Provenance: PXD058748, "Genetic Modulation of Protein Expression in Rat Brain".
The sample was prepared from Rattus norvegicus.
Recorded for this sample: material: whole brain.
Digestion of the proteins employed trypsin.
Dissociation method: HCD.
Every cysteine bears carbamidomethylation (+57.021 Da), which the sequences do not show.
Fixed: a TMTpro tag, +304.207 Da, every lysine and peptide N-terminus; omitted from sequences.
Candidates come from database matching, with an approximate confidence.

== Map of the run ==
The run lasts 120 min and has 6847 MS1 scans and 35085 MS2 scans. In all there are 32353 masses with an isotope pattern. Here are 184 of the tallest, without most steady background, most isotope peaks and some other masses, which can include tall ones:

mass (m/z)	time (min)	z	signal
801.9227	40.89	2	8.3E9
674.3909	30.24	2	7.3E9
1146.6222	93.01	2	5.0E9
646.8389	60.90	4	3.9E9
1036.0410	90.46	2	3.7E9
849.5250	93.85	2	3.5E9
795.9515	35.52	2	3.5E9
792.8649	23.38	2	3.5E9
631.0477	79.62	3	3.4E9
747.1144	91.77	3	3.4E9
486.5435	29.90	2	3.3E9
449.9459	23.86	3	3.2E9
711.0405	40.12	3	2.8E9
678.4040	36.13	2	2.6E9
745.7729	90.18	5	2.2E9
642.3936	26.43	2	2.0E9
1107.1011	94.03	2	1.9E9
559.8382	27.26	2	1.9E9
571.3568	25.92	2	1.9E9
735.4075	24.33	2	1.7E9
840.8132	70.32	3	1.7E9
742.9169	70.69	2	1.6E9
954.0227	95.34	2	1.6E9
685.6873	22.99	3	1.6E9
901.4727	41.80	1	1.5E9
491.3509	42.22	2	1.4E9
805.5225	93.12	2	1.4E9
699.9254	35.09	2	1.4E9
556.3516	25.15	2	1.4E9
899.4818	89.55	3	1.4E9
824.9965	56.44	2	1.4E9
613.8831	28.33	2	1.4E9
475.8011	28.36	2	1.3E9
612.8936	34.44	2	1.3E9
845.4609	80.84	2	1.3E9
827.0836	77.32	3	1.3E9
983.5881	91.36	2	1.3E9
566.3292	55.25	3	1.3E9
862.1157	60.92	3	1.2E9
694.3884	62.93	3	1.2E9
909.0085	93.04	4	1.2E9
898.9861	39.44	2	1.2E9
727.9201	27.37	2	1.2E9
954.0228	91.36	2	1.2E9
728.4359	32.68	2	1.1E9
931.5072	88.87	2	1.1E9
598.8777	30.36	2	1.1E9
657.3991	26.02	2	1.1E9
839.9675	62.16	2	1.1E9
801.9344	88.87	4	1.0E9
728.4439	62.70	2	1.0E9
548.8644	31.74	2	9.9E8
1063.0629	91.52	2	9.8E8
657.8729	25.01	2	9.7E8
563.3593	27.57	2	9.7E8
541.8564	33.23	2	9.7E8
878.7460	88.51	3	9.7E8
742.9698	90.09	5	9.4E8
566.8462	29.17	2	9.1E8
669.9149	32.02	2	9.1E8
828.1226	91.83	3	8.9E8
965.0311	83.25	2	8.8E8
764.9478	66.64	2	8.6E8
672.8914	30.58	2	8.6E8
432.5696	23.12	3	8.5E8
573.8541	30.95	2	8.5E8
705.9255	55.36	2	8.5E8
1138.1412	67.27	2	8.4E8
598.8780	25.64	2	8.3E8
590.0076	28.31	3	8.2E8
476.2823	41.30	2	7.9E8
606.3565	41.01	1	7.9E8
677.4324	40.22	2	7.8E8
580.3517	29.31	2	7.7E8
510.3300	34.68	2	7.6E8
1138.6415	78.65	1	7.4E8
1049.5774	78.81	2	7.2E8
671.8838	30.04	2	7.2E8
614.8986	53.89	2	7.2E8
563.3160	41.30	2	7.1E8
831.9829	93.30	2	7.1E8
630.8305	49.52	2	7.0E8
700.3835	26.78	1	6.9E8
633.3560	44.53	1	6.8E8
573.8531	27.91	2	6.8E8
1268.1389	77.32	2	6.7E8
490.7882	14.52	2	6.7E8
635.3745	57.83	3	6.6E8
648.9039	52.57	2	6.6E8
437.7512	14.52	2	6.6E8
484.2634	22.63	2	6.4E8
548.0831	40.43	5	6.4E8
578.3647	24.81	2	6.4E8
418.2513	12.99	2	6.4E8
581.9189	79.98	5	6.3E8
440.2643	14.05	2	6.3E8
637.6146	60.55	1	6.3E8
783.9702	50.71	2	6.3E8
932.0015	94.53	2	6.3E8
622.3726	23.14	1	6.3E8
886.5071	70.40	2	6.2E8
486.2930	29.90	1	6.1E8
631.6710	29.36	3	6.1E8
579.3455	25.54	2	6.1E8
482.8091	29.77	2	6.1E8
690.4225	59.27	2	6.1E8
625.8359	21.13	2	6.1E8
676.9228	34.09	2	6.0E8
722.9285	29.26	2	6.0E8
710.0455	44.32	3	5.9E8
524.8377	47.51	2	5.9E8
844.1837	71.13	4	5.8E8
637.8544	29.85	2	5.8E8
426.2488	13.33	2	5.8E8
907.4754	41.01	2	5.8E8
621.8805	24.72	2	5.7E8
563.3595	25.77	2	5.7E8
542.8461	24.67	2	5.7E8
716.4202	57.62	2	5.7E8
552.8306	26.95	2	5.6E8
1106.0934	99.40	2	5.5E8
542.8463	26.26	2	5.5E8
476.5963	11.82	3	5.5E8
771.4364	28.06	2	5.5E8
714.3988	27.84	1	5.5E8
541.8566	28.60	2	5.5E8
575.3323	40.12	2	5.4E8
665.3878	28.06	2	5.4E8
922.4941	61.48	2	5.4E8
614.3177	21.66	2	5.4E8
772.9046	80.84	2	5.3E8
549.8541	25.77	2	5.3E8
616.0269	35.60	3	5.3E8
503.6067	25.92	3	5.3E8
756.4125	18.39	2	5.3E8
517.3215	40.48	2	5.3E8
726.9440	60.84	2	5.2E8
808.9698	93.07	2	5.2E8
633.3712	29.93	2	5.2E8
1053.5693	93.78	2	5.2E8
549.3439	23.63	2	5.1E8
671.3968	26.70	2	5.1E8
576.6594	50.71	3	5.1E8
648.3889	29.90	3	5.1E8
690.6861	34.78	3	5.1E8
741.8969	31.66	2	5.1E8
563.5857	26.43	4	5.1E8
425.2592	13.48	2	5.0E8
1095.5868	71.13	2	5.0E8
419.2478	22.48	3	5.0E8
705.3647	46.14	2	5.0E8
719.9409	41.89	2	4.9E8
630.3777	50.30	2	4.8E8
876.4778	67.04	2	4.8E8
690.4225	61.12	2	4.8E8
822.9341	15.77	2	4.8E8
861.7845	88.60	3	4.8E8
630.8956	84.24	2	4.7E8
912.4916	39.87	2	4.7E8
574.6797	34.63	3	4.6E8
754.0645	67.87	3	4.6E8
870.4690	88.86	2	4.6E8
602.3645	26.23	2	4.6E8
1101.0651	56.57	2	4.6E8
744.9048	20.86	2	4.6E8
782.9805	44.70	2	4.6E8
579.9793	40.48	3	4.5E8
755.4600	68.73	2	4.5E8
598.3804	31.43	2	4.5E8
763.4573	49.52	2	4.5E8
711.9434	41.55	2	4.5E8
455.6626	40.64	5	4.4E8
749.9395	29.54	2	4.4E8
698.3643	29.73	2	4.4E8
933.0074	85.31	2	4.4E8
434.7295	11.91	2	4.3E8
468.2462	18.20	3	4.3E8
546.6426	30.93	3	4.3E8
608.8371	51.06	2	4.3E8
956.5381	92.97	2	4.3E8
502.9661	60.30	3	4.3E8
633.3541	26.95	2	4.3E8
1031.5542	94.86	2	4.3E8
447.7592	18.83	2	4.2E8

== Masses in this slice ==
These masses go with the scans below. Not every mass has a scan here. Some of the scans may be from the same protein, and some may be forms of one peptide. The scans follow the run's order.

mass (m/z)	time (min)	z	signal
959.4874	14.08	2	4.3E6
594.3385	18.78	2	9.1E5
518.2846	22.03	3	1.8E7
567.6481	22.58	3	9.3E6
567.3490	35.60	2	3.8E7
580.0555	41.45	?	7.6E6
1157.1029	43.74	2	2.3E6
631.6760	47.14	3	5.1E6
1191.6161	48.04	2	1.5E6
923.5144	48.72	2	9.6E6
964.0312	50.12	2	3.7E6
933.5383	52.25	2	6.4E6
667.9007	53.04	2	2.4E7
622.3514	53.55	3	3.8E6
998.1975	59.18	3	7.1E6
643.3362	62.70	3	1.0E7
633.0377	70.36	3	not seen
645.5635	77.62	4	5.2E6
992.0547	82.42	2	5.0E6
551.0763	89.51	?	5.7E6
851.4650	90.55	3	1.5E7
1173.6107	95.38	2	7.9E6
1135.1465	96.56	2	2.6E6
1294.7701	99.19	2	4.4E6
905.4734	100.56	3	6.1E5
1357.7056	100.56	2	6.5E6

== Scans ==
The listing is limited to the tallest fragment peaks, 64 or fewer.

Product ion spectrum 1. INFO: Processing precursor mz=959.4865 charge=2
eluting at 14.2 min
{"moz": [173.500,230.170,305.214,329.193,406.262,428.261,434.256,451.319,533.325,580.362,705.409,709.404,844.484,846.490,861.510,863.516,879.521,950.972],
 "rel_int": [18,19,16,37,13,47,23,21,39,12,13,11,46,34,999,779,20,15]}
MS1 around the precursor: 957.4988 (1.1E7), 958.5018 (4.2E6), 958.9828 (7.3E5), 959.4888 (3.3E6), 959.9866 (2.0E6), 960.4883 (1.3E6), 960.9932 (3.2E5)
Assignment: TGSSTNNNEEEK
ID confidence: highly likely, 90%
Source protein: Gamma-aminobutyric acid type B receptor subunit 1 (Gabbr1, Q9Z0U4)
Fragment matches: {"305.21": "cleaved tag", "406.26": "b1+", "451.32": "y1+", "580.36": "y2+", "709.40": "y3+", "950.97": "parent-NH3++"}

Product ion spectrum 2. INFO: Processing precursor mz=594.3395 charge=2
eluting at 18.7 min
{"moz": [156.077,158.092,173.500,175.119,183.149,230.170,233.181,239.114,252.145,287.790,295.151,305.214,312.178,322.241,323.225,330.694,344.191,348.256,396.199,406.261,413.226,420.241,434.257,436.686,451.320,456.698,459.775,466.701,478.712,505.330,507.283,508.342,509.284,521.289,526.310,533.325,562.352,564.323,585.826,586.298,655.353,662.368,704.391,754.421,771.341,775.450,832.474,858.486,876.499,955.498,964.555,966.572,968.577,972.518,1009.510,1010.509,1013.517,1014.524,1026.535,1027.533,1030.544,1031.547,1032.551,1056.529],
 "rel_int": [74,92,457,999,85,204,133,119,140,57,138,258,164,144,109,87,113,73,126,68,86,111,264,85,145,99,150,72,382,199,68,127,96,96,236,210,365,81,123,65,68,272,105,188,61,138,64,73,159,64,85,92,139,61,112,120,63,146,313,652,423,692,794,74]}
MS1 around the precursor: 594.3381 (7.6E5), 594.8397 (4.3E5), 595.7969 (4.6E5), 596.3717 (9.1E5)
Assignment: EVELTHR
ID confidence: almost certain, 99%
Source protein: U4/U6 small nuclear ribonucleoprotein Prp3 (Prpf3, A0A8I6GK69)
Fragment matches: {"158.09": "y1-NH3+", "175.12": "y1+", "295.15": "y2-NH3+", "305.21": "cleaved tag", "312.18": "y2+", "396.20": "y3-NH3+", "406.26": "a1+", "413.23": "y3+", "434.26": "b1+", "505.33": "a2+", "507.28": "b6++", "509.28": "y4-NH3+", "526.31": "y4+", "533.33": "b2+", "585.83": "parent-NH3++", "655.35": "y5+", "662.37": "b3+", "754.42": "y6+", "775.45": "b4+", "858.49": "b5-H2O+", "876.50": "b5+"}

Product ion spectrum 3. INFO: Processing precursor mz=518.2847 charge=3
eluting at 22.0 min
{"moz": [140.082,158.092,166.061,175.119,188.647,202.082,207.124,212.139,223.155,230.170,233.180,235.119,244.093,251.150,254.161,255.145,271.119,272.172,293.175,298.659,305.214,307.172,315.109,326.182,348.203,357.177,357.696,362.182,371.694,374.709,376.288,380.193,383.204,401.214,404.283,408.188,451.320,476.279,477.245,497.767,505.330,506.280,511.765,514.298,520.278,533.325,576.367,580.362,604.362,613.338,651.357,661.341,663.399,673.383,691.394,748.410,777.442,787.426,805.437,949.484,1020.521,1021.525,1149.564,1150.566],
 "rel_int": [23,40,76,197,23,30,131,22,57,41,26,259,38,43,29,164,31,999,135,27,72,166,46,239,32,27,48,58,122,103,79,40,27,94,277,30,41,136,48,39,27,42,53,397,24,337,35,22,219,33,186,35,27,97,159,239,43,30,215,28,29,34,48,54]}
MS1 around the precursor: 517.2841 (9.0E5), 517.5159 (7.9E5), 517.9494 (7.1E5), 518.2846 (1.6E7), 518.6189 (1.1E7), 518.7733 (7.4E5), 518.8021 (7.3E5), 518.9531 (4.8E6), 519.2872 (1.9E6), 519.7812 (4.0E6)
Assignment: VEASNPHIEPR
ID confidence: almost certain, 99%
Source protein: Cadherin-6 (Cdh6, P55280)
Fragment matches: {"158.09": "y1-NH3+", "175.12": "y1+", "202.08": "int SN", "207.12": "int PH-CO", "223.16": "int HI-CO", "235.12": "int PH", "251.15": "int HI", "254.16": "y2-H2O+", "255.15": "y2-NH3+", "272.17": "y2+", "305.21": "cleaved tag", "326.18": "y5++", "348.20": "int PHI", "362.18": "int HIE-H2O", "374.71": "y6++", "376.29": "a1+", "380.19": "int HIE", "383.20": "y3-H2O+", "401.21": "y3+", "404.28": "b1+", "477.25": "int PHIE", "505.33": "a2+", "511.77": "b7-NH3++", "514.30": "y4+", "520.28": "b7++", "533.33": "b2+", "576.37": "a3+", "604.36": "b3+", "651.36": "y5+", "663.40": "a4+", "673.38": "b4-H2O+", "691.39": "b4+", "748.41": "y6+", "777.44": "a5+", "787.43": "b5-H2O+", "805.44": "b5+", "949.48": "y8+", "1020.52": "y9+", "1021.53": "y9+ iso1", "1149.56": "y10+", "1150.57": "y10+ iso1"}

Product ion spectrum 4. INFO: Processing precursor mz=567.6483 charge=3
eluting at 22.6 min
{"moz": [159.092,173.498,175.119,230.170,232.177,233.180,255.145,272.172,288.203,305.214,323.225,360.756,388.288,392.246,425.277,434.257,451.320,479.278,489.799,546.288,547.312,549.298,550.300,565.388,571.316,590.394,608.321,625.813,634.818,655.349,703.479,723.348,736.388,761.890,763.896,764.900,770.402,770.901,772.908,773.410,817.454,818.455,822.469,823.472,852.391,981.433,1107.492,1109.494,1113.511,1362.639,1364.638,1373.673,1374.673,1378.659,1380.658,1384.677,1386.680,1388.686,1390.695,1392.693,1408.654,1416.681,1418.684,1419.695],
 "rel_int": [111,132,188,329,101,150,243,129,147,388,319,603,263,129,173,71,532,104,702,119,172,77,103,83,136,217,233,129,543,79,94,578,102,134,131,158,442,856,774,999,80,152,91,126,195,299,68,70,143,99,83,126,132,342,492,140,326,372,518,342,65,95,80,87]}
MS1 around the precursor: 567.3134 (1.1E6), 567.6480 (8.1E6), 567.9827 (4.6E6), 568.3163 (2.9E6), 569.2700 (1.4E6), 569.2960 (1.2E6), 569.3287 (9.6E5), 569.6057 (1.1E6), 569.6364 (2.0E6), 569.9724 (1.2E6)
Assignment: SSEDEELRK
ID confidence: almost certain, 99%
Source protein: Serine/threonine-protein phosphatase 1 regulatory subunit 10 (Ppp1r10, O55000)
Fragment matches: {"305.21": "cleaved tag", "360.76": "y3++", "392.25": "b1+", "425.28": "y4++", "451.32": "y1+", "479.28": "b2+", "489.80": "y5++", "547.31": "y6++", "590.39": "y2-NH3+", "608.32": "b3+", "625.81": "b8++", "655.35": "y8++", "703.48": "y3-NH3+", "723.35": "b4+", "852.39": "b5+", "981.43": "b6+"}

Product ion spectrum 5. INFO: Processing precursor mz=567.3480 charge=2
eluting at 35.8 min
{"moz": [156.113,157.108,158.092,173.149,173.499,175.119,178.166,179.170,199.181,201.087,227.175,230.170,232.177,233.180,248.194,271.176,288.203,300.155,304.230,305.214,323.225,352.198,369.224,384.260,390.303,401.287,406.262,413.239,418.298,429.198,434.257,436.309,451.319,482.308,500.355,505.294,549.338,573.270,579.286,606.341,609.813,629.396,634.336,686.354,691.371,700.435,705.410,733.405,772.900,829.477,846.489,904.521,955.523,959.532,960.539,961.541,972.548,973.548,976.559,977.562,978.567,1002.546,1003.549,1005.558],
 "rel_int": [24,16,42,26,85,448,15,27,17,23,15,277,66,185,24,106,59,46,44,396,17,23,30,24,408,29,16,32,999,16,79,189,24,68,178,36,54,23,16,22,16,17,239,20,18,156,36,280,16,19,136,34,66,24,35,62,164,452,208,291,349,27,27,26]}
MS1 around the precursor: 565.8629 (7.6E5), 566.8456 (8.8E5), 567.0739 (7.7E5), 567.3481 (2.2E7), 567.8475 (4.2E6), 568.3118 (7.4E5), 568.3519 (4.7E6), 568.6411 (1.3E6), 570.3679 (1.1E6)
Assignment: EAEVIIR
ID confidence: almost certain, 99%
Source protein: Organic cation/carnitine transporter 2 (Slc22a5, O70594)
Fragment matches: {"157.11": "y1-H2O+", "158.09": "y1-NH3+", "175.12": "y1+", "271.18": "y2-NH3+", "288.20": "y2+", "300.16": "int AEV", "305.21": "cleaved tag", "384.26": "y3-NH3+", "401.29": "y3+", "406.26": "a1+", "413.24": "int AEVI", "434.26": "b1+", "500.36": "y4+", "505.29": "b2+", "606.34": "a3+", "629.40": "y5+", "634.34": "b3+", "700.44": "y6+", "705.41": "a4+", "733.41": "b4+", "846.49": "b5+"}

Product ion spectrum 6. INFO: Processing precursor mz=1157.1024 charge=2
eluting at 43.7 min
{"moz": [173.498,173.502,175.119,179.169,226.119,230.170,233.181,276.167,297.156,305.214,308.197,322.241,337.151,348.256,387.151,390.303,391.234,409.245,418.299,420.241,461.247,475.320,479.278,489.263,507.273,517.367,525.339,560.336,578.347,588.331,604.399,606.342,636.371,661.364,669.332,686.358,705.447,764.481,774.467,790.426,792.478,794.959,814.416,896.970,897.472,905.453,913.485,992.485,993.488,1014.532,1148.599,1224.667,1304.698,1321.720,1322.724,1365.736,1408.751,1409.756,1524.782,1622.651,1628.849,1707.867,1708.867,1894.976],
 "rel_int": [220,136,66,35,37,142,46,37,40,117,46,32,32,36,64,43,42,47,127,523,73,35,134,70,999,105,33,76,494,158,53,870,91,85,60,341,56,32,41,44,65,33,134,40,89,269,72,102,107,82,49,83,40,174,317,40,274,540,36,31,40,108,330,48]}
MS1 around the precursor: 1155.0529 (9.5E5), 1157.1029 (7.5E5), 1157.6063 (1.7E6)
Assignment: DSVPSDSPPITVQPQANTR
ID confidence: almost certain, 99%
Source protein: AVL9 cell migration associated (Avl9, A0ABK0LC07)
Fragment matches: {"175.12": "y1+", "226.12": "int QP", "276.17": "y2+", "297.16": "int PQA", "305.21": "cleaved tag", "308.20": "int PPI", "387.15": "int PSDS", "409.25": "int PPIT", "420.24": "b1+", "461.25": "y4+", "479.28": "a2+", "489.26": "b2-H2O+", "507.27": "b2+", "578.35": "a3+", "588.33": "b3-H2O+", "606.34": "b3+", "636.37": "int PPITVQ", "661.36": "y12++", "669.33": "y6-NH3+", "686.36": "y6+", "790.43": "b5+", "814.42": "y7+", "905.45": "b6+", "913.49": "y8+", "992.49": "b7+", "993.49": "b7+ iso1", "1014.53": "y9+", "1148.60": "parent-NH3++", "1224.67": "y11+", "1304.70": "y12-NH3+", "1321.72": "y12+", "1408.75": "y13+", "1707.87": "y16+"}

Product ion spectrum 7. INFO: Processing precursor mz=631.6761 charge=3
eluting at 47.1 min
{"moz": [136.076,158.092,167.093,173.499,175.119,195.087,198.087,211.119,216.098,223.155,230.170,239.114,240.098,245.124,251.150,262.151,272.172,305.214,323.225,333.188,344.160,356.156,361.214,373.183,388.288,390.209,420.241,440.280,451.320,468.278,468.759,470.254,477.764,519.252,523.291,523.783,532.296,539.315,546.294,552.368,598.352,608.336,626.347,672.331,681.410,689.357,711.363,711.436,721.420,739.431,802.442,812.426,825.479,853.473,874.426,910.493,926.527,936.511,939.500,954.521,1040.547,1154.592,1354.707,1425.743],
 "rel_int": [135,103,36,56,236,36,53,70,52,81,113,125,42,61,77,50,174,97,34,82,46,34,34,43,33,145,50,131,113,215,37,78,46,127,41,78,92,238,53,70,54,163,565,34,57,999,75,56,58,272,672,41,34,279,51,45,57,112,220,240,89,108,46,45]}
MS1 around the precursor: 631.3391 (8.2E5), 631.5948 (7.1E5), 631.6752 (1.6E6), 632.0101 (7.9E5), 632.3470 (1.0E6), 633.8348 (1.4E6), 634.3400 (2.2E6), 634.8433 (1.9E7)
Assignment: YASINTHLGIEQSR
ID confidence: almost certain, 99%
Source protein: Casein kinase I isoform delta (Csnk1d, Q06486)
Fragment matches: {"136.08": "immonium Y", "158.09": "y1-NH3+", "175.12": "y1+", "198.09": "int NT-H2O", "211.12": "int TH-CO", "216.10": "int NT", "223.16": "int HL-CO", "239.11": "int TH", "245.12": "y2-NH3+", "251.15": "int HL", "262.15": "y2+", "305.21": "cleaved tag", "373.18": "y3-NH3+", "390.21": "y3+", "440.28": "a1+", "468.28": "b1+", "470.25": "y8++", "519.25": "y4+", "539.32": "b2+", "546.29": "b7++", "598.35": "a3+", "608.34": "b3-H2O+", "626.35": "b3+", "672.33": "y6-NH3+", "689.36": "y6+", "711.44": "a4+", "721.42": "b4-H2O+", "739.43": "b4+", "802.44": "y7+", "825.48": "a5+", "853.47": "b5+", "926.53": "a6+", "936.51": "b6-H2O+", "939.50": "y8+", "954.52": "b6+", "1040.55": "y9+", "1154.59": "y10+", "1354.71": "y12+", "1425.74": "y13+"}

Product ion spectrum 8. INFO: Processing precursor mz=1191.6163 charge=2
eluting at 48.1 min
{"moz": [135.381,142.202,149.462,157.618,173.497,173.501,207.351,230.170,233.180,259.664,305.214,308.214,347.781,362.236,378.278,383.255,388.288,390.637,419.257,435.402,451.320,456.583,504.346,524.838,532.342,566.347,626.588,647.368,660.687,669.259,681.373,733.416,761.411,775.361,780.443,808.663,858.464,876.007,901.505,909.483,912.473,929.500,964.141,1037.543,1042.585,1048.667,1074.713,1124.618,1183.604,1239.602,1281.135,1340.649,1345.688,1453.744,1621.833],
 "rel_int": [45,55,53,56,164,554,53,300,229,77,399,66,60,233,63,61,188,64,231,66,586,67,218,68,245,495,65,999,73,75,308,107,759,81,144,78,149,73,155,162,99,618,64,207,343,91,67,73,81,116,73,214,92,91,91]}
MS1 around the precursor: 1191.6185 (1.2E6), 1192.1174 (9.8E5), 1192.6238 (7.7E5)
Assignment: GGIDNPAITSDQEVDDK
ID confidence: almost certain, 99%
Source protein: Rho GTPase-activating protein 5 (Arhgap5, A6HBI5)
Fragment matches: {"305.21": "cleaved tag", "362.24": "b1+", "419.26": "b2+", "451.32": "y1+", "504.35": "a3+", "532.34": "b3+", "566.35": "y2+", "647.37": "b4+", "681.37": "y3+", "733.42": "a5+", "761.41": "b5+", "780.44": "y4+", "858.46": "b6+", "901.51": "a7+", "909.48": "y5+", "912.47": "b7-NH3+", "929.50": "b7+", "1037.54": "y6+", "1042.59": "b8+", "1239.60": "y8+", "1340.65": "y9+", "1345.69": "b11+", "1453.74": "y10+", "1621.83": "y12+"}

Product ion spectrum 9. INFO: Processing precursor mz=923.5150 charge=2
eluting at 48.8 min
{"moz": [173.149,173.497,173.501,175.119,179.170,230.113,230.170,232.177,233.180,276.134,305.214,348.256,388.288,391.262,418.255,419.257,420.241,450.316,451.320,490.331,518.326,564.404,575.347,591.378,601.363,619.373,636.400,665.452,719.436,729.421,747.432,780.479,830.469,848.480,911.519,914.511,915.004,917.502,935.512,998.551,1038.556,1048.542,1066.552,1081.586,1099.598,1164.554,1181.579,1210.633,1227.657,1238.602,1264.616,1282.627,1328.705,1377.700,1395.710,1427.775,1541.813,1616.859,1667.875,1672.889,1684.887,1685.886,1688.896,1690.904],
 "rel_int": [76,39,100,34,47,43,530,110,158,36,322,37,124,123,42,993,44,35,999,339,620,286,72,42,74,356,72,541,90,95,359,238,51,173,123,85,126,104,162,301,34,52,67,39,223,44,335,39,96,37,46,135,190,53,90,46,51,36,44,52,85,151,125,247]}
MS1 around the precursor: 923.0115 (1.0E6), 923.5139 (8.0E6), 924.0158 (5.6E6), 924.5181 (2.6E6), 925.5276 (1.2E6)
Assignment: NVTQTSMDTLK
ID confidence: almost certain, 99%
Source protein: RCG20240, isoform CRA_a (rCG_20240, A6JGQ3)
Fragment matches: {"230.11": "int TQ", "305.21": "cleaved tag", "391.26": "a1+", "419.26": "b1+", "451.32": "y1+", "490.33": "a2+", "518.33": "b2+", "564.40": "y2+", "591.38": "a3+", "601.36": "b3-H2O+", "619.37": "b3+", "665.45": "y3+", "719.44": "a4+", "729.42": "b4-H2O+", "747.43": "b4+", "780.48": "y4+", "830.47": "b5-H2O+", "848.48": "b5+", "911.52": "y5+", "914.51": "parent-H2O++", "915.00": "parent-NH3++", "917.50": "b6-H2O+", "935.51": "b6+", "998.55": "y6+", "1038.56": "a7+", "1048.54": "b7-H2O+", "1066.55": "b7+", "1081.59": "y7-H2O+", "1099.60": "y7+", "1164.55": "b8-NH3+", "1181.58": "b8+", "1210.63": "y8-NH3+", "1227.66": "y8+", "1264.62": "b9-H2O+", "1282.63": "b9+", "1328.71": "y9+", "1377.70": "b10-H2O+", "1395.71": "b10+", "1427.78": "y10+"}

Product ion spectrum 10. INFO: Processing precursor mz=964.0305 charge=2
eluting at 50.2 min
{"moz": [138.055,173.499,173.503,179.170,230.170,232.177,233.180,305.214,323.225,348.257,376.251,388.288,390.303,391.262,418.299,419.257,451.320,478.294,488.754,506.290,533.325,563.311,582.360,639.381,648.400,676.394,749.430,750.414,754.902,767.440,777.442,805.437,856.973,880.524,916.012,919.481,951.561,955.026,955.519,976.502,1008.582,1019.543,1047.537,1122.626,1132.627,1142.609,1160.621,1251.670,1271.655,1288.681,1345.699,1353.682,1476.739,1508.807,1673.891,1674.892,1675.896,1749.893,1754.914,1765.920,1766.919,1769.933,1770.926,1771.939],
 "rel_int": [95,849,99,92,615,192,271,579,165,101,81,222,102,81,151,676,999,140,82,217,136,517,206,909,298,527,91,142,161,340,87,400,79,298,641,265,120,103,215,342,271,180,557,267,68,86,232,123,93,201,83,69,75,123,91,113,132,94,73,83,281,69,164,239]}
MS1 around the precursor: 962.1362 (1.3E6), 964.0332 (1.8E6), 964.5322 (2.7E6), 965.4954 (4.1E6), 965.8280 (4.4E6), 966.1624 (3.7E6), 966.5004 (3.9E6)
Assignment: NSGIENGALQGMK
ID confidence: almost certain, 99%
Source protein: Decorin (Dcn, Q01129)
Fragment matches: {"305.21": "cleaved tag", "391.26": "a1+", "419.26": "b1+", "451.32": "y1+", "478.29": "a2+", "506.29": "b2+", "563.31": "b3+", "582.36": "y2+", "639.38": "y3+", "648.40": "a4+", "676.39": "b4+", "749.43": "y4-H2O+", "750.41": "y4-NH3+", "754.90": "y12++", "767.44": "y4+", "777.44": "a5+", "805.44": "b5+", "880.52": "y5+", "919.48": "b6+", "951.56": "y6+", "955.03": "parent-H2O++", "955.52": "parent-NH3++", "976.50": "b7+", "1008.58": "y7+", "1019.54": "a8+", "1047.54": "b8+", "1122.63": "y8+", "1132.63": "a9+", "1142.61": "b9-H2O+", "1160.62": "b9+", "1251.67": "y9+", "1271.66": "b10-NH3+", "1288.68": "b10+", "1345.70": "b11+", "1476.74": "b12+", "1508.81": "y12+"}

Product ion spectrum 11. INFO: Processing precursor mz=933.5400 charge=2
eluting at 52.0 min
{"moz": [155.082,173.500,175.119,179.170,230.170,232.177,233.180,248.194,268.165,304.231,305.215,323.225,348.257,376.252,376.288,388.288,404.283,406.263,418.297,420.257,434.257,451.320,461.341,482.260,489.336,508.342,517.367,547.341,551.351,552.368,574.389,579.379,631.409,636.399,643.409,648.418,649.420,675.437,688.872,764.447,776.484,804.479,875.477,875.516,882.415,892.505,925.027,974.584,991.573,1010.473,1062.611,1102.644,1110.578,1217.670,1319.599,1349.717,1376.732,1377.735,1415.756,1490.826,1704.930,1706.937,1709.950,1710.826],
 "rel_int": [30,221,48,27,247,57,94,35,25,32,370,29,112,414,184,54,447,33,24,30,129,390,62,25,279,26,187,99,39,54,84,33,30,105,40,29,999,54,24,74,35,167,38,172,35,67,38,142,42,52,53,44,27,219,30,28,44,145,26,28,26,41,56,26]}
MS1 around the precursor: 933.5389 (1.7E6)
Assignment: VLGTEAVQDPTK
ID confidence: almost certain, 99%
Source protein: U4/U6 small nuclear ribonucleoprotein Prp3 (Prpf3, A0A8I6GK69)
Fragment matches: {"305.22": "cleaved tag", "376.29": "a1+", "404.28": "b1+", "451.32": "y1+", "517.37": "b2+", "552.37": "y2+", "574.39": "b3+", "631.41": "y3-H2O+", "649.42": "y3+", "675.44": "b4+", "764.45": "y4+", "776.48": "a5+", "804.48": "b5+", "875.48": "y5-NH3+", "875.52": "b6+", "892.51": "y5+", "925.03": "parent-NH3++", "974.58": "b7+", "991.57": "y6+", "1062.61": "y7+", "1102.64": "b8+", "1217.67": "b9+", "1349.72": "y10+"}

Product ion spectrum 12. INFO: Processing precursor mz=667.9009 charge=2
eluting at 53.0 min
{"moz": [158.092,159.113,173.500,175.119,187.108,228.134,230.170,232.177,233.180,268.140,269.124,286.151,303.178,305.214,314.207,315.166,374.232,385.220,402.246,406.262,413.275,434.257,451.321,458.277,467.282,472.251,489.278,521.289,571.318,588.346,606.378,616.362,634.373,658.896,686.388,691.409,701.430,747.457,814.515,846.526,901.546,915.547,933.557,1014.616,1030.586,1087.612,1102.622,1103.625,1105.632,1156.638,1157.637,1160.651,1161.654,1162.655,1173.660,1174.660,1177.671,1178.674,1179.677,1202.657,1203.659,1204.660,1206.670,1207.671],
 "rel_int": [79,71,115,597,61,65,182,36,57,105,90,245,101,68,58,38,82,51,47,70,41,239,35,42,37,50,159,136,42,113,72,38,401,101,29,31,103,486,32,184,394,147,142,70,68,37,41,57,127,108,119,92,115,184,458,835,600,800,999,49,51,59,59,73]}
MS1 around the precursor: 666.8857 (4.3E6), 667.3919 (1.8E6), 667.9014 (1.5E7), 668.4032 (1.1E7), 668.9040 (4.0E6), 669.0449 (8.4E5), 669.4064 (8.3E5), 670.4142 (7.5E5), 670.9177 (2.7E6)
Assignment: ESLLVSVQR
ID confidence: almost certain, 99%
Source protein: Nuclear distribution protein nudE-like 1 (Ndel1, Q78PB6)
Fragment matches: {"158.09": "y1-NH3+", "175.12": "y1+", "286.15": "y2-NH3+", "303.18": "y2+", "305.21": "cleaved tag", "314.21": "int SLL", "315.17": "int SVQ", "385.22": "y3-NH3+", "402.25": "y3+", "406.26": "a1+", "413.28": "int SLLV", "434.26": "b1+", "472.25": "y4-NH3+", "489.28": "y4+", "521.29": "b2+", "571.32": "y5-NH3+", "588.35": "y5+", "606.38": "a3+", "616.36": "b3-H2O+", "634.37": "b3+", "658.90": "parent-H2O++", "701.43": "y6+", "747.46": "b4+", "814.52": "y7+", "846.53": "b5+", "901.55": "y8+", "915.55": "b6-H2O+", "933.56": "b6+", "1014.62": "b7-H2O+"}

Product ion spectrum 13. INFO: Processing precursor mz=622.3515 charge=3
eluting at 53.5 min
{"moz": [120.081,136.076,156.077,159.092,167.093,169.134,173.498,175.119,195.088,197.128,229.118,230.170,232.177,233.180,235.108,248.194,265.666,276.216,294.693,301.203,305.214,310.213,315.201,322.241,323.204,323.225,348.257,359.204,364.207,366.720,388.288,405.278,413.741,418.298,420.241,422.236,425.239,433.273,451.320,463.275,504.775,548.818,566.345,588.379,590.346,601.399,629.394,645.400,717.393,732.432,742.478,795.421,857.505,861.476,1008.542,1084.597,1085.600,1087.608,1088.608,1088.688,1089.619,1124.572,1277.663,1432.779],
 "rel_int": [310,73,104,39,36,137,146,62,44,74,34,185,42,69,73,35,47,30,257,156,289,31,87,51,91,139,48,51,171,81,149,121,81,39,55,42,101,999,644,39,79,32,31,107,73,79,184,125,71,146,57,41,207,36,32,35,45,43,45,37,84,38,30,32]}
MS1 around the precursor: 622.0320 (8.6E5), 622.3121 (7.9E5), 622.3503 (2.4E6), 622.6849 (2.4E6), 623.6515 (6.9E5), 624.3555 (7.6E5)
Assignment: QPVLDFESGHK
ID confidence: almost certain, 99%
Source protein: DDB1- and CUL4-associated factor 8 (Dcaf8, Q5U2M6)
Fragment matches: {"120.08": "immonium F", "167.09": "int GH-CO", "169.13": "int PV-CO", "195.09": "int GH", "197.13": "int PV", "229.12": "int LD", "294.69": "y2++", "305.21": "cleaved tag", "310.21": "int PVL", "323.20": "y3++", "366.72": "y4++", "405.28": "a1+", "422.24": "y5-H2O++", "425.24": "int PVLD", "433.27": "b1+", "451.32": "y1+", "504.78": "y6++", "588.38": "y2+", "601.40": "a3+", "629.39": "b3+", "645.40": "y3+", "732.43": "y4+", "742.48": "b4+", "857.51": "b5+", "861.48": "y5+", "1008.54": "y6+", "1277.66": "b9+", "1432.78": "y10+"}

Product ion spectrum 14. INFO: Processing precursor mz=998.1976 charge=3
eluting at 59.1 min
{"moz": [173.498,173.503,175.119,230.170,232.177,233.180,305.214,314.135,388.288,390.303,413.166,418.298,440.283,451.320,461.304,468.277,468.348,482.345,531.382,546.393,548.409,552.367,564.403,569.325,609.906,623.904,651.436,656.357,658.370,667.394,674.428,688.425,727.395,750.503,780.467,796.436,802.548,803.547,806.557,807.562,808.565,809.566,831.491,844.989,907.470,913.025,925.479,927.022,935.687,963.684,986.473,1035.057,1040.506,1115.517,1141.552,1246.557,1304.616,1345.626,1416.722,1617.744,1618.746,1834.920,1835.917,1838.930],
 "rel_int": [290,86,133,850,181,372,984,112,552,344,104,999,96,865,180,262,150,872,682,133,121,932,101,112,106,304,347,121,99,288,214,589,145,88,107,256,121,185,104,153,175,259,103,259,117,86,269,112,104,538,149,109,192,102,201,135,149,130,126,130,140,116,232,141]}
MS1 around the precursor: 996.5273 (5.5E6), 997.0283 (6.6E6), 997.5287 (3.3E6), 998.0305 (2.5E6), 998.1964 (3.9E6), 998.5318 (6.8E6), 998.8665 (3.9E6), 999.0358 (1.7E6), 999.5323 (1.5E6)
Assignment: LLKPGEEPSEYTDEEDTK
ID confidence: almost certain, 99%
Source protein: Membrane-associated progesterone receptor component 2 (Pgrmc2, Q5XIU9)
Fragment matches: {"305.21": "cleaved tag", "314.14": "int EPS", "390.30": "a1+", "413.17": "int PGEE", "418.30": "b1+", "451.32": "y1+", "482.35": "b3++", "531.38": "b2+", "546.39": "int LK", "552.37": "y2+", "623.90": "b6++", "667.39": "y3+", "688.43": "b7++", "780.47": "b9++", "796.44": "y4+", "844.99": "b10++", "907.47": "y5-H2O+", "925.48": "y5+", "935.69": "a3+", "963.68": "b3+", "1040.51": "y6+", "1141.55": "y7+", "1304.62": "y8+", "1617.74": "y11+", "1618.75": "y11+ iso1"}

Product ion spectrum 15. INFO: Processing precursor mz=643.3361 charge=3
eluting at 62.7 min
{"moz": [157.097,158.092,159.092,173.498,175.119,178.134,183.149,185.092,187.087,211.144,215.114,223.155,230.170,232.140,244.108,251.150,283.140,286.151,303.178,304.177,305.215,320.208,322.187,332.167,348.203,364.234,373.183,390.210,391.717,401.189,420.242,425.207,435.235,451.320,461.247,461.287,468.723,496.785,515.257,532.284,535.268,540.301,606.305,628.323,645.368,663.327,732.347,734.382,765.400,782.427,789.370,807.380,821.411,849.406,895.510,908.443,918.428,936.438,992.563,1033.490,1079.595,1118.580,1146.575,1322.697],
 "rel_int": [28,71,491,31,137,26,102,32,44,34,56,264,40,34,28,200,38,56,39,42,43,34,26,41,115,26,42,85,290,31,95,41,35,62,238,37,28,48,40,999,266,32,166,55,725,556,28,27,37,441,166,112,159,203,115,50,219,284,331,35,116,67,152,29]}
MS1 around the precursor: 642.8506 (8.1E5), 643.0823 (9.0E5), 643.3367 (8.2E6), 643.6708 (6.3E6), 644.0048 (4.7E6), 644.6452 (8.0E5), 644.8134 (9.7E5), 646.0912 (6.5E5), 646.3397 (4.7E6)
Assignment: DDAGWSPLHIAASAGR
ID confidence: almost certain, 99%
Source protein: 26S proteasome non-ATPase regulatory subunit 10 (Psmd10, Q9Z2X3)
Fragment matches: {"157.10": "int SP-CO", "158.09": "y1-NH3+", "159.09": "immonium W", "175.12": "y1+", "183.15": "int PL-CO", "185.09": "int SP", "211.14": "int PL", "215.11": "y2-NH3+", "223.16": "int LH-CO", "232.14": "y2+", "244.11": "int GW", "251.15": "int LH", "286.15": "y3-NH3+", "303.18": "y3+", "305.22": "cleaved tag", "322.19": "int HIA", "348.20": "int PLH", "364.23": "int LHI", "373.18": "y4-NH3+", "390.21": "y4+", "391.72": "y8++", "420.24": "b1+", "435.24": "int SPLH", "461.25": "y5+", "461.29": "int PLHI", "496.79": "y10++", "515.26": "y6-NH3+", "532.28": "y6+", "535.27": "b2+", "540.30": "y11++", "606.31": "b3+", "645.37": "y7+", "663.33": "b4+", "734.38": "b11++", "765.40": "y8-NH3+", "782.43": "y8+", "821.41": "a5+", "849.41": "b5+", "895.51": "y9+", "908.44": "a6+", "918.43": "b6-H2O+", "936.44": "b6+", "992.56": "y10+", "1033.49": "b7+", "1079.60": "y11+", "1118.58": "a8+", "1146.58": "b8+", "1322.70": "y13+"}

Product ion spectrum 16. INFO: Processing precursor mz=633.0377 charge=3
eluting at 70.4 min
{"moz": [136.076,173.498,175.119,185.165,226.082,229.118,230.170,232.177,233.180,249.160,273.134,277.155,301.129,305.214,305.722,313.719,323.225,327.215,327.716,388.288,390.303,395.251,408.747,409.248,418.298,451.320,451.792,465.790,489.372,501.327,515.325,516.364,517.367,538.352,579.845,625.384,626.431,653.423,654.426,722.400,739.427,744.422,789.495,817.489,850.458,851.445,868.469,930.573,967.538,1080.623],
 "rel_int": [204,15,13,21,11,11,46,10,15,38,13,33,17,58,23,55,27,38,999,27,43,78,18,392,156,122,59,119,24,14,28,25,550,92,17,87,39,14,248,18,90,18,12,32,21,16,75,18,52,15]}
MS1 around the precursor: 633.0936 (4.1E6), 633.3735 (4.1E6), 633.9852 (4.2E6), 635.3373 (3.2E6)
Assignment: IVHYLVENSSK
ID confidence: almost certain, 99%
Source protein: Small G protein signaling modulator 1 (Sgsm1, A0A8I6A6E1)
Fragment matches: {"136.08": "immonium Y", "229.12": "int VE", "249.16": "int YL-CO", "273.13": "int HY-CO", "277.16": "int YL", "301.13": "int HY", "305.21": "cleaved tag", "327.72": "b3++", "390.30": "a1+", "409.25": "b4++", "418.30": "b1+", "451.32": "y1+", "465.79": "b5++", "489.37": "a2+", "515.33": "b6++", "517.37": "b2+", "538.35": "y2+", "579.85": "b7++", "625.38": "y3+", "626.43": "a3+", "654.43": "b3+", "722.40": "y4-NH3+", "739.43": "y4+", "789.50": "a4+", "817.49": "b4+", "850.46": "y5-H2O+", "851.45": "y5-NH3+", "868.47": "y5+", "930.57": "b5+", "967.54": "y6+", "1080.62": "y7+"}

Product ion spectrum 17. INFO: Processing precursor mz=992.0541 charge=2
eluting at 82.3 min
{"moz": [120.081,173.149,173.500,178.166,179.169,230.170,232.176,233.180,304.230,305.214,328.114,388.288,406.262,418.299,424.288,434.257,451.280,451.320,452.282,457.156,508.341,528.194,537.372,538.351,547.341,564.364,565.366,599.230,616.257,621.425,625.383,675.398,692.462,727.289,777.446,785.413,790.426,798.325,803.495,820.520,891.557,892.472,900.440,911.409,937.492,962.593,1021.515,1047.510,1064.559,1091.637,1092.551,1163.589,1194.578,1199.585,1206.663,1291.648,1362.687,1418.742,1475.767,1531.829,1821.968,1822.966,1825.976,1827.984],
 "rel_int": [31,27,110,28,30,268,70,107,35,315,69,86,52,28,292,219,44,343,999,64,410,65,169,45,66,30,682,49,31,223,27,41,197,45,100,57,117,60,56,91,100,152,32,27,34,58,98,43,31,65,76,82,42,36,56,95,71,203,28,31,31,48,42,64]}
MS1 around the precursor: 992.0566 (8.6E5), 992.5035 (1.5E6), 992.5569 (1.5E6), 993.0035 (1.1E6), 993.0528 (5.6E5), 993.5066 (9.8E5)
Assignment: FLPDDEAAQALGK
ID confidence: almost certain, 99%
Source protein: Cullin-9 (Cul9, A0A0G2K652)
Fragment matches: {"120.08": "immonium F", "305.21": "cleaved tag", "328.11": "int PDD", "424.29": "a1+", "451.32": "y1+", "452.28": "b1+", "457.16": "int PDDE", "508.34": "y2+", "528.19": "int PDDEA", "537.37": "a2+", "565.37": "b2+", "599.23": "int PDDEAA", "621.43": "y3+", "692.46": "y4+", "777.45": "b4+", "803.50": "y5-NH3+", "820.52": "y5+", "891.56": "y6+", "892.47": "b5+", "962.59": "y7+", "1021.52": "b6+", "1064.56": "a7+", "1091.64": "y8+", "1092.55": "b7+", "1163.59": "b8+", "1206.66": "y9+", "1291.65": "b9+", "1362.69": "b10+", "1418.74": "y11+", "1475.77": "b11+", "1531.83": "y12+"}
Another precursor seems to contribute: EIQDFFDCSSK/2 at m/z 992.50, with y2+ 538.35, b2+ 547.34, y3+ 625.38, b3+ 675.40, y4+ 785.41, b4+ 790.43, y5+ 900.44, b5+ 937.49, y6+ 1047.51, y7+ 1194.58, b7+ 1199.59

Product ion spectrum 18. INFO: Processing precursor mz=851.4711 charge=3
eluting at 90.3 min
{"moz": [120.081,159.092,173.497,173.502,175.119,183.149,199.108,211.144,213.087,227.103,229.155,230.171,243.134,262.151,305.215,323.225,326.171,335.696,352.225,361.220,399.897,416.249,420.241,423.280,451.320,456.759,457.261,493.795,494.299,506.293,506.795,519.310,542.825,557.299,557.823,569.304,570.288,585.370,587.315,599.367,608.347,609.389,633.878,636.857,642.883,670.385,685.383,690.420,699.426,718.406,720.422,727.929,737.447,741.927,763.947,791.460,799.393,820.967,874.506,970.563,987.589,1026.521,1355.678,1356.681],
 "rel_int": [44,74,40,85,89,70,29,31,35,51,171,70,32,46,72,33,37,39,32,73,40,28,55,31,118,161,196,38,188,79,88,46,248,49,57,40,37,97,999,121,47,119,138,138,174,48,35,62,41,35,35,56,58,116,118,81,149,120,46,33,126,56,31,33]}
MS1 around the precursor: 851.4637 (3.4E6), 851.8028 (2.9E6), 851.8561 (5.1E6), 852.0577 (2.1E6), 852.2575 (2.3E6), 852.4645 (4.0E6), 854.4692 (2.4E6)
Assignment: RLEGLNPLSLENLPDPEVSR
ID confidence: almost certain, 99%
Source protein: Coiled-coil domain-containing protein 86 (Ccdc86, Q5XIB5)
Fragment matches: {"175.12": "y1+", "183.15": "int PL-CO", "199.11": "int PE-CO", "211.14": "int PL", "213.09": "int PD", "227.10": "int PE", "243.13": "int LE", "262.15": "y2+", "305.22": "cleaved tag", "326.17": "int LPD", "352.23": "b3++", "361.22": "y3+", "494.30": "b6++", "542.83": "b7++", "569.30": "y5-H2O+", "570.29": "y5-NH3+", "587.32": "y5+", "599.37": "b8++", "633.88": "b9-H2O++", "642.88": "b9++", "690.42": "b10-H2O++", "699.43": "b10++", "763.95": "b11++", "799.39": "y7+", "820.97": "b12++", "970.56": "b6-NH3+", "987.59": "b6+", "1026.52": "y9+", "1355.68": "y12+", "1356.68": "y12+ iso1"}

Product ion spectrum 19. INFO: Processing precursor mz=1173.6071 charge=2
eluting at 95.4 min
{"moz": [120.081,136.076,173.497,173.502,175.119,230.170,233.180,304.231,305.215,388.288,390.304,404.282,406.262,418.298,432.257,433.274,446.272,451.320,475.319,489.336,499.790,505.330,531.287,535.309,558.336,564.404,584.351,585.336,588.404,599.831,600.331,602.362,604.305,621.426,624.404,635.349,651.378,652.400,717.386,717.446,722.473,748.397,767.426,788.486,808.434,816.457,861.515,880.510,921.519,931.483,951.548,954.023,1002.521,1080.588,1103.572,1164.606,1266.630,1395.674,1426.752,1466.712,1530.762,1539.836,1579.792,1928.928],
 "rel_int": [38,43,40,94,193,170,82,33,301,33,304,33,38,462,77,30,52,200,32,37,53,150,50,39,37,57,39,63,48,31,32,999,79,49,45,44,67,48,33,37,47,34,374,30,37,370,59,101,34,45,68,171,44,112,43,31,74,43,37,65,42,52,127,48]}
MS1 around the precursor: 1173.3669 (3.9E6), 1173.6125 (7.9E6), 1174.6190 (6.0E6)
Assignment: ISFDLAEYTADVDGVGTLR
ID confidence: almost certain, 99%
Source protein: GDP-mannose 4,6 dehydratase (Gmds, F7FFK9)
Fragment matches: {"120.08": "immonium F", "136.08": "immonium Y", "175.12": "y1+", "305.22": "cleaved tag", "390.30": "a1+", "418.30": "b1+", "446.27": "y4+", "505.33": "b2+", "584.35": "y6-H2O+", "585.34": "y6-NH3+", "602.36": "y6+", "624.40": "a3+", "652.40": "b3+", "717.39": "y7+", "767.43": "b4+", "816.46": "y8+", "880.51": "b5+", "931.48": "y9+", "951.55": "b6+", "1002.52": "y10+", "1080.59": "b7+", "1103.57": "y11+", "1164.61": "parent-H2O++", "1266.63": "y12+", "1395.67": "y13+", "1466.71": "y14+", "1530.76": "b11+", "1579.79": "y15+", "1928.93": "y18+"}

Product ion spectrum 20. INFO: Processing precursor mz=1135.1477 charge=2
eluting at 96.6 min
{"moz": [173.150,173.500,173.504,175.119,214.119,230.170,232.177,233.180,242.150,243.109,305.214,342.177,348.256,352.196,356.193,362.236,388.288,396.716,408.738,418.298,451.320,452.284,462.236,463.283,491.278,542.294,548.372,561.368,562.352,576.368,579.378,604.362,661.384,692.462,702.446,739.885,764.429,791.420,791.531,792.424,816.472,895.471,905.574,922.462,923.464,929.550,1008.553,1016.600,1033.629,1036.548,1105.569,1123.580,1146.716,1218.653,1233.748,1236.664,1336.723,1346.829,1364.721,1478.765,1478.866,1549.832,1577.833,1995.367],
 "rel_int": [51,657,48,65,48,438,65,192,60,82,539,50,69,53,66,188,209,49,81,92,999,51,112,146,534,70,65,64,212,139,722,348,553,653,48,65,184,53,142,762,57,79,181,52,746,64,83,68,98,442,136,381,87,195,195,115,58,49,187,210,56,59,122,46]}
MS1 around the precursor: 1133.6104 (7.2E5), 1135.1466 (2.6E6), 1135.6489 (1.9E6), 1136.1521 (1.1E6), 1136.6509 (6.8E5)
Assignment: GELGMMLSLQNVIQK
ID confidence: almost certain, 99%
Source protein: Armadillo repeat-containing protein 1 (Armc1, A0A9K3Y717)
Fragment matches: {"214.12": "int NV", "242.15": "int LQ", "243.11": "int QN", "305.21": "cleaved tag", "342.18": "int QNV", "356.19": "int LQN", "362.24": "b1+", "451.32": "y1+", "463.28": "a2+", "491.28": "b2+", "561.37": "y2-H2O+", "562.35": "y2-NH3+", "576.37": "a3+", "579.38": "y2+", "604.36": "b3+", "661.38": "b4+", "692.46": "y3+", "764.43": "a5+", "791.53": "y4+", "792.42": "b5+", "895.47": "a6+", "905.57": "y5+", "923.46": "b6+", "1008.55": "a7+", "1016.60": "y6-NH3+", "1033.63": "y6+", "1036.55": "b7+", "1105.57": "b8-H2O+", "1123.58": "b8+", "1146.72": "y7+", "1218.65": "b9-H2O+", "1233.75": "y8+", "1236.66": "b9+", "1336.72": "a10+", "1346.83": "y9+", "1364.72": "b10+", "1478.77": "b11+", "1549.83": "a12+", "1577.83": "b12+"}

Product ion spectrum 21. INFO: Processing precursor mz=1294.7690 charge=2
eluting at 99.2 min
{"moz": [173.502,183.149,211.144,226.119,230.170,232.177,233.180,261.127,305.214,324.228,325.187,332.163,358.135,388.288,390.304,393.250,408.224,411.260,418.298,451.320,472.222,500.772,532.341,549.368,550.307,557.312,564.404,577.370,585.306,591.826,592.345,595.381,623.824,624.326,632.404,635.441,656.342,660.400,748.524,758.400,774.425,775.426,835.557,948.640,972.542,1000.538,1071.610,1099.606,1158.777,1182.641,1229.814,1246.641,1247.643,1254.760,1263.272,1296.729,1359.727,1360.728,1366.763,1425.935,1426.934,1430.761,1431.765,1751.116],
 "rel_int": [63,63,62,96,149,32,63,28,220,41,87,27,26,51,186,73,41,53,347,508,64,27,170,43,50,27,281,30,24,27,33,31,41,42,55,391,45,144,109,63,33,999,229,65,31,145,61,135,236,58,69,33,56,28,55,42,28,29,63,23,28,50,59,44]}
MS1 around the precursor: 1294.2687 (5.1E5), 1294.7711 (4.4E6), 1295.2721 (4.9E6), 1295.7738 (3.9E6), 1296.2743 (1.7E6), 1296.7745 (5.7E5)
Assignment: INQDPQVM[+15.9949]LAPLISIALK
ID confidence: almost certain, 99%
Source protein: Phosphoglucomutase-1 (Pgm1, P38652)
Fragment matches: {"183.15": "int PL-CO", "211.14": "int PL", "226.12": "int PQ", "261.13": "int M[+15.9949]L", "305.21": "cleaved tag", "324.23": "int PLI", "325.19": "int PQV", "332.16": "int M[+15.9949]LA", "358.14": "int NQD", "390.30": "a1+", "411.26": "int PLIS", "418.30": "b1+", "451.32": "y1+", "472.22": "int PQVM[+15.9949]", "532.34": "b2+", "564.40": "y2+", "585.31": "int PQVM[+15.9949]L", "595.38": "int PLISIA", "632.40": "a3+", "635.44": "y3+", "656.34": "int PQVM[+15.9949]LA", "660.40": "b3+", "748.52": "y4+", "758.40": "b4-NH3+", "775.43": "b4+", "835.56": "y5+", "948.64": "y6+", "972.54": "a6+", "1000.54": "b6+", "1071.61": "a7+", "1099.61": "b7+", "1158.78": "y8+", "1182.64": "b8-CH4SO+", "1229.81": "y9+", "1246.64": "b8+", "1359.73": "b9+", "1360.73": "b9+ iso1", "1366.76": "b10-CH4SO+", "1425.94": "y11-CH4SO+", "1426.93": "y11-CH4SO+ iso1", "1430.76": "b10+", "1431.77": "b10+ iso1"}

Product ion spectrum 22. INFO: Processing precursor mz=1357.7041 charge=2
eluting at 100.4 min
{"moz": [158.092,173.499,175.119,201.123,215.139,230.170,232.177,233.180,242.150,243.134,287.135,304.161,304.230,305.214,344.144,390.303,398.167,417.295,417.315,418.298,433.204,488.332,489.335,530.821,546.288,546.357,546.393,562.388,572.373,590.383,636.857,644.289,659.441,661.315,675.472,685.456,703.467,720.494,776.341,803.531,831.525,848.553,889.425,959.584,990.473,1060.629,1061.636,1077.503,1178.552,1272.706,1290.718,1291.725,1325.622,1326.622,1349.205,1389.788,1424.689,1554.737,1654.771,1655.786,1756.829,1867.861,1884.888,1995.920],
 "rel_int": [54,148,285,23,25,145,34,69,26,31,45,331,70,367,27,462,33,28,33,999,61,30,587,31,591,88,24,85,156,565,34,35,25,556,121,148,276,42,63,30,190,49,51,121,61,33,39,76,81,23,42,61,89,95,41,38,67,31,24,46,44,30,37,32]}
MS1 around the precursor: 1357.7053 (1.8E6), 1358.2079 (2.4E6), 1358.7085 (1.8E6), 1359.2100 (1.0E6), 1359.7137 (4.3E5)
Assignment: IATIQQTTEVFTSTLDDLEER
ID confidence: almost certain, 99%
Source protein: Gamma-aminobutyric acid type B receptor subunit 1 (Gabbr1, Q9Z0U4)
Fragment matches: {"158.09": "y1-NH3+", "175.12": "y1+", "215.14": "int TI", "242.15": "int IQ", "243.13": "int LE", "287.14": "y2-NH3+", "304.16": "y2+", "305.21": "cleaved tag", "344.14": "int LDD", "390.30": "a1+", "418.30": "b1+", "433.20": "y3+", "489.34": "b2+", "546.29": "y4+", "562.39": "a3+", "572.37": "b3-H2O+", "590.38": "b3+", "644.29": "y5-NH3+", "661.32": "y5+", "675.47": "a4+", "685.46": "b4-H2O+", "703.47": "b4+", "776.34": "y6+", "803.53": "a5+", "831.53": "b5+", "889.43": "y7+", "959.58": "b6+", "990.47": "y8+", "1060.63": "b7+", "1061.64": "b7+ iso1", "1077.50": "y9+", "1178.55": "y10+", "1272.71": "b9-H2O+", "1290.72": "b9+", "1291.73": "b9+ iso1", "1325.62": "y11+", "1326.62": "y11+ iso1", "1389.79": "b10+", "1424.69": "y12+", "1654.77": "y14+", "1655.79": "y14+ iso1"}

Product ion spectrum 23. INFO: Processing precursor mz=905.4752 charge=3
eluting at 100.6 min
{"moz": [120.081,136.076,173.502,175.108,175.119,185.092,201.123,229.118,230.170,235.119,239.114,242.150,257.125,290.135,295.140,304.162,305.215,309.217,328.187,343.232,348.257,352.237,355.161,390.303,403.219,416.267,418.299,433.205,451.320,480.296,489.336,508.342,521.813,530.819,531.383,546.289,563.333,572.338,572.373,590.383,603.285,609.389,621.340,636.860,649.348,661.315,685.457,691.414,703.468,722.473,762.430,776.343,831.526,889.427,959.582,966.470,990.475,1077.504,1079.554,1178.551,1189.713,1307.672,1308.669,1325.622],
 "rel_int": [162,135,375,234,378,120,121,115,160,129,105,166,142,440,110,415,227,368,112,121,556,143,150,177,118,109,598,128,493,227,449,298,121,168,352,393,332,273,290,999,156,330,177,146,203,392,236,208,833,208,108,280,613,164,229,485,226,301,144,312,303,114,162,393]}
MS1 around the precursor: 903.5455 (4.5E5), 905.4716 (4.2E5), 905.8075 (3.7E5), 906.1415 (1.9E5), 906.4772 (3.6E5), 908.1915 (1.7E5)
The same neutral mass as scan 22, in a different charge state and at about the same time. Shared peaks include that scan's y4+, y5+, y6+, y7+, y8+, y9+, y10+ and y11+.
Assignment: IATIQQTTEVFTSTLDDLEER
ID confidence: almost certain, 99%
Source protein: Gamma-aminobutyric acid type B receptor subunit 1 (Gabbr1, Q9Z0U4)
Fragment matches: {"120.08": "immonium F", "175.12": "y1+", "201.12": "int EV-CO", "229.12": "int EV", "242.15": "int IQ", "257.13": "int QQ", "290.14": "int TST", "304.16": "y2+", "305.22": "cleaved tag", "390.30": "a1+", "403.22": "int TSTL", "418.30": "b1+", "433.21": "y3+", "489.34": "b2+", "546.29": "y4+", "572.37": "b3-H2O+", "590.38": "b3+", "661.32": "y5+", "685.46": "b4-H2O+", "703.47": "b4+", "776.34": "y6+", "831.53": "b5+", "889.43": "y7+", "959.58": "b6+", "990.48": "y8+", "1077.50": "y9+", "1178.55": "y10+", "1325.62": "y11+"}

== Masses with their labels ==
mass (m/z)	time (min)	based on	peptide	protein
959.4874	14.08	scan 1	TGSSTNNNEEEK	Gabbr1
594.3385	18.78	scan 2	EVELTHR	Prpf3
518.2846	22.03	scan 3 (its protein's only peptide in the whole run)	VEASNPHIEPR	Cdh6 (rests on one peptide)
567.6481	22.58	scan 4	SSEDEELRK	Ppp1r10
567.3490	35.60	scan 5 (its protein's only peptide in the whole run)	EAEVIIR	Slc22a5 (rests on one peptide)
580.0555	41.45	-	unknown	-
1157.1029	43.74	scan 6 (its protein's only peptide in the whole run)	DSVPSDSPPITVQPQANTR	Avl9 (rests on one peptide)
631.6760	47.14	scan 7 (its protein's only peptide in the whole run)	YASINTHLGIEQSR	Csnk1d (rests on one peptide)
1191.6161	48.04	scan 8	GGIDNPAITSDQEVDDK	Arhgap5
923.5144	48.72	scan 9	NVTQTSMDTLK	RCG20240, isoform CRA_a (A6JGQ3)
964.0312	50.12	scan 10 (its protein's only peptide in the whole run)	NSGIENGALQGMK	Dcn (rests on one peptide)
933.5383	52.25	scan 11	VLGTEAVQDPTK	Prpf3
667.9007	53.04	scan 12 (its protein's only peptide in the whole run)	ESLLVSVQR	Ndel1 (rests on one peptide)
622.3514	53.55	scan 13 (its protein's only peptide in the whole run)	QPVLDFESGHK	Dcaf8 (rests on one peptide)
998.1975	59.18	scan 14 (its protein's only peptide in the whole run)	LLKPGEEPSEYTDEEDTK	Pgrmc2 (rests on one peptide)
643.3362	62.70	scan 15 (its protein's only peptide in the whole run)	DDAGWSPLHIAASAGR	Psmd10 (rests on one peptide)
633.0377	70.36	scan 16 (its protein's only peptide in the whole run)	IVHYLVENSSK	Sgsm1 (rests on one peptide)
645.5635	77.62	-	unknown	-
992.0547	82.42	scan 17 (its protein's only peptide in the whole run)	FLPDDEAAQALGK	Cul9 (rests on one peptide)
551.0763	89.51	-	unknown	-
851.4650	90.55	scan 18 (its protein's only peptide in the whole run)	RLEGLNPLSLENLPDPEVSR	Ccdc86 (rests on one peptide)
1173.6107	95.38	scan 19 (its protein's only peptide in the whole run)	ISFDLAEYTADVDGVGTLR	Gmds (rests on one peptide)
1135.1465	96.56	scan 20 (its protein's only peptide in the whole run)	GELGMMLSLQNVIQK	Armc1 (rests on one peptide)
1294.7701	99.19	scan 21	INQDPQVM[+15.9949]LAPLISIALK	Pgm1
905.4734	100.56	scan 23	IATIQQTTEVFTSTLDDLEER	Gabbr1
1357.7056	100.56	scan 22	IATIQQTTEVFTSTLDDLEER	Gabbr1

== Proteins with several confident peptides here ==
- Scans 1, 22 and 23: 2 peptides of Gamma-aminobutyric acid type B receptor subunit 1 (Gabbr1, Q9Z0U4). These scans cover residues 308-328 and 875-886 of its 960 residues.
- Scans 2 and 11: 2 peptides of U4/U6 small nuclear ribonucleoprotein Prp3 (Prpf3, A0A8I6GK69). These scans cover residues 271-277 and 484-495 of its 683 residues.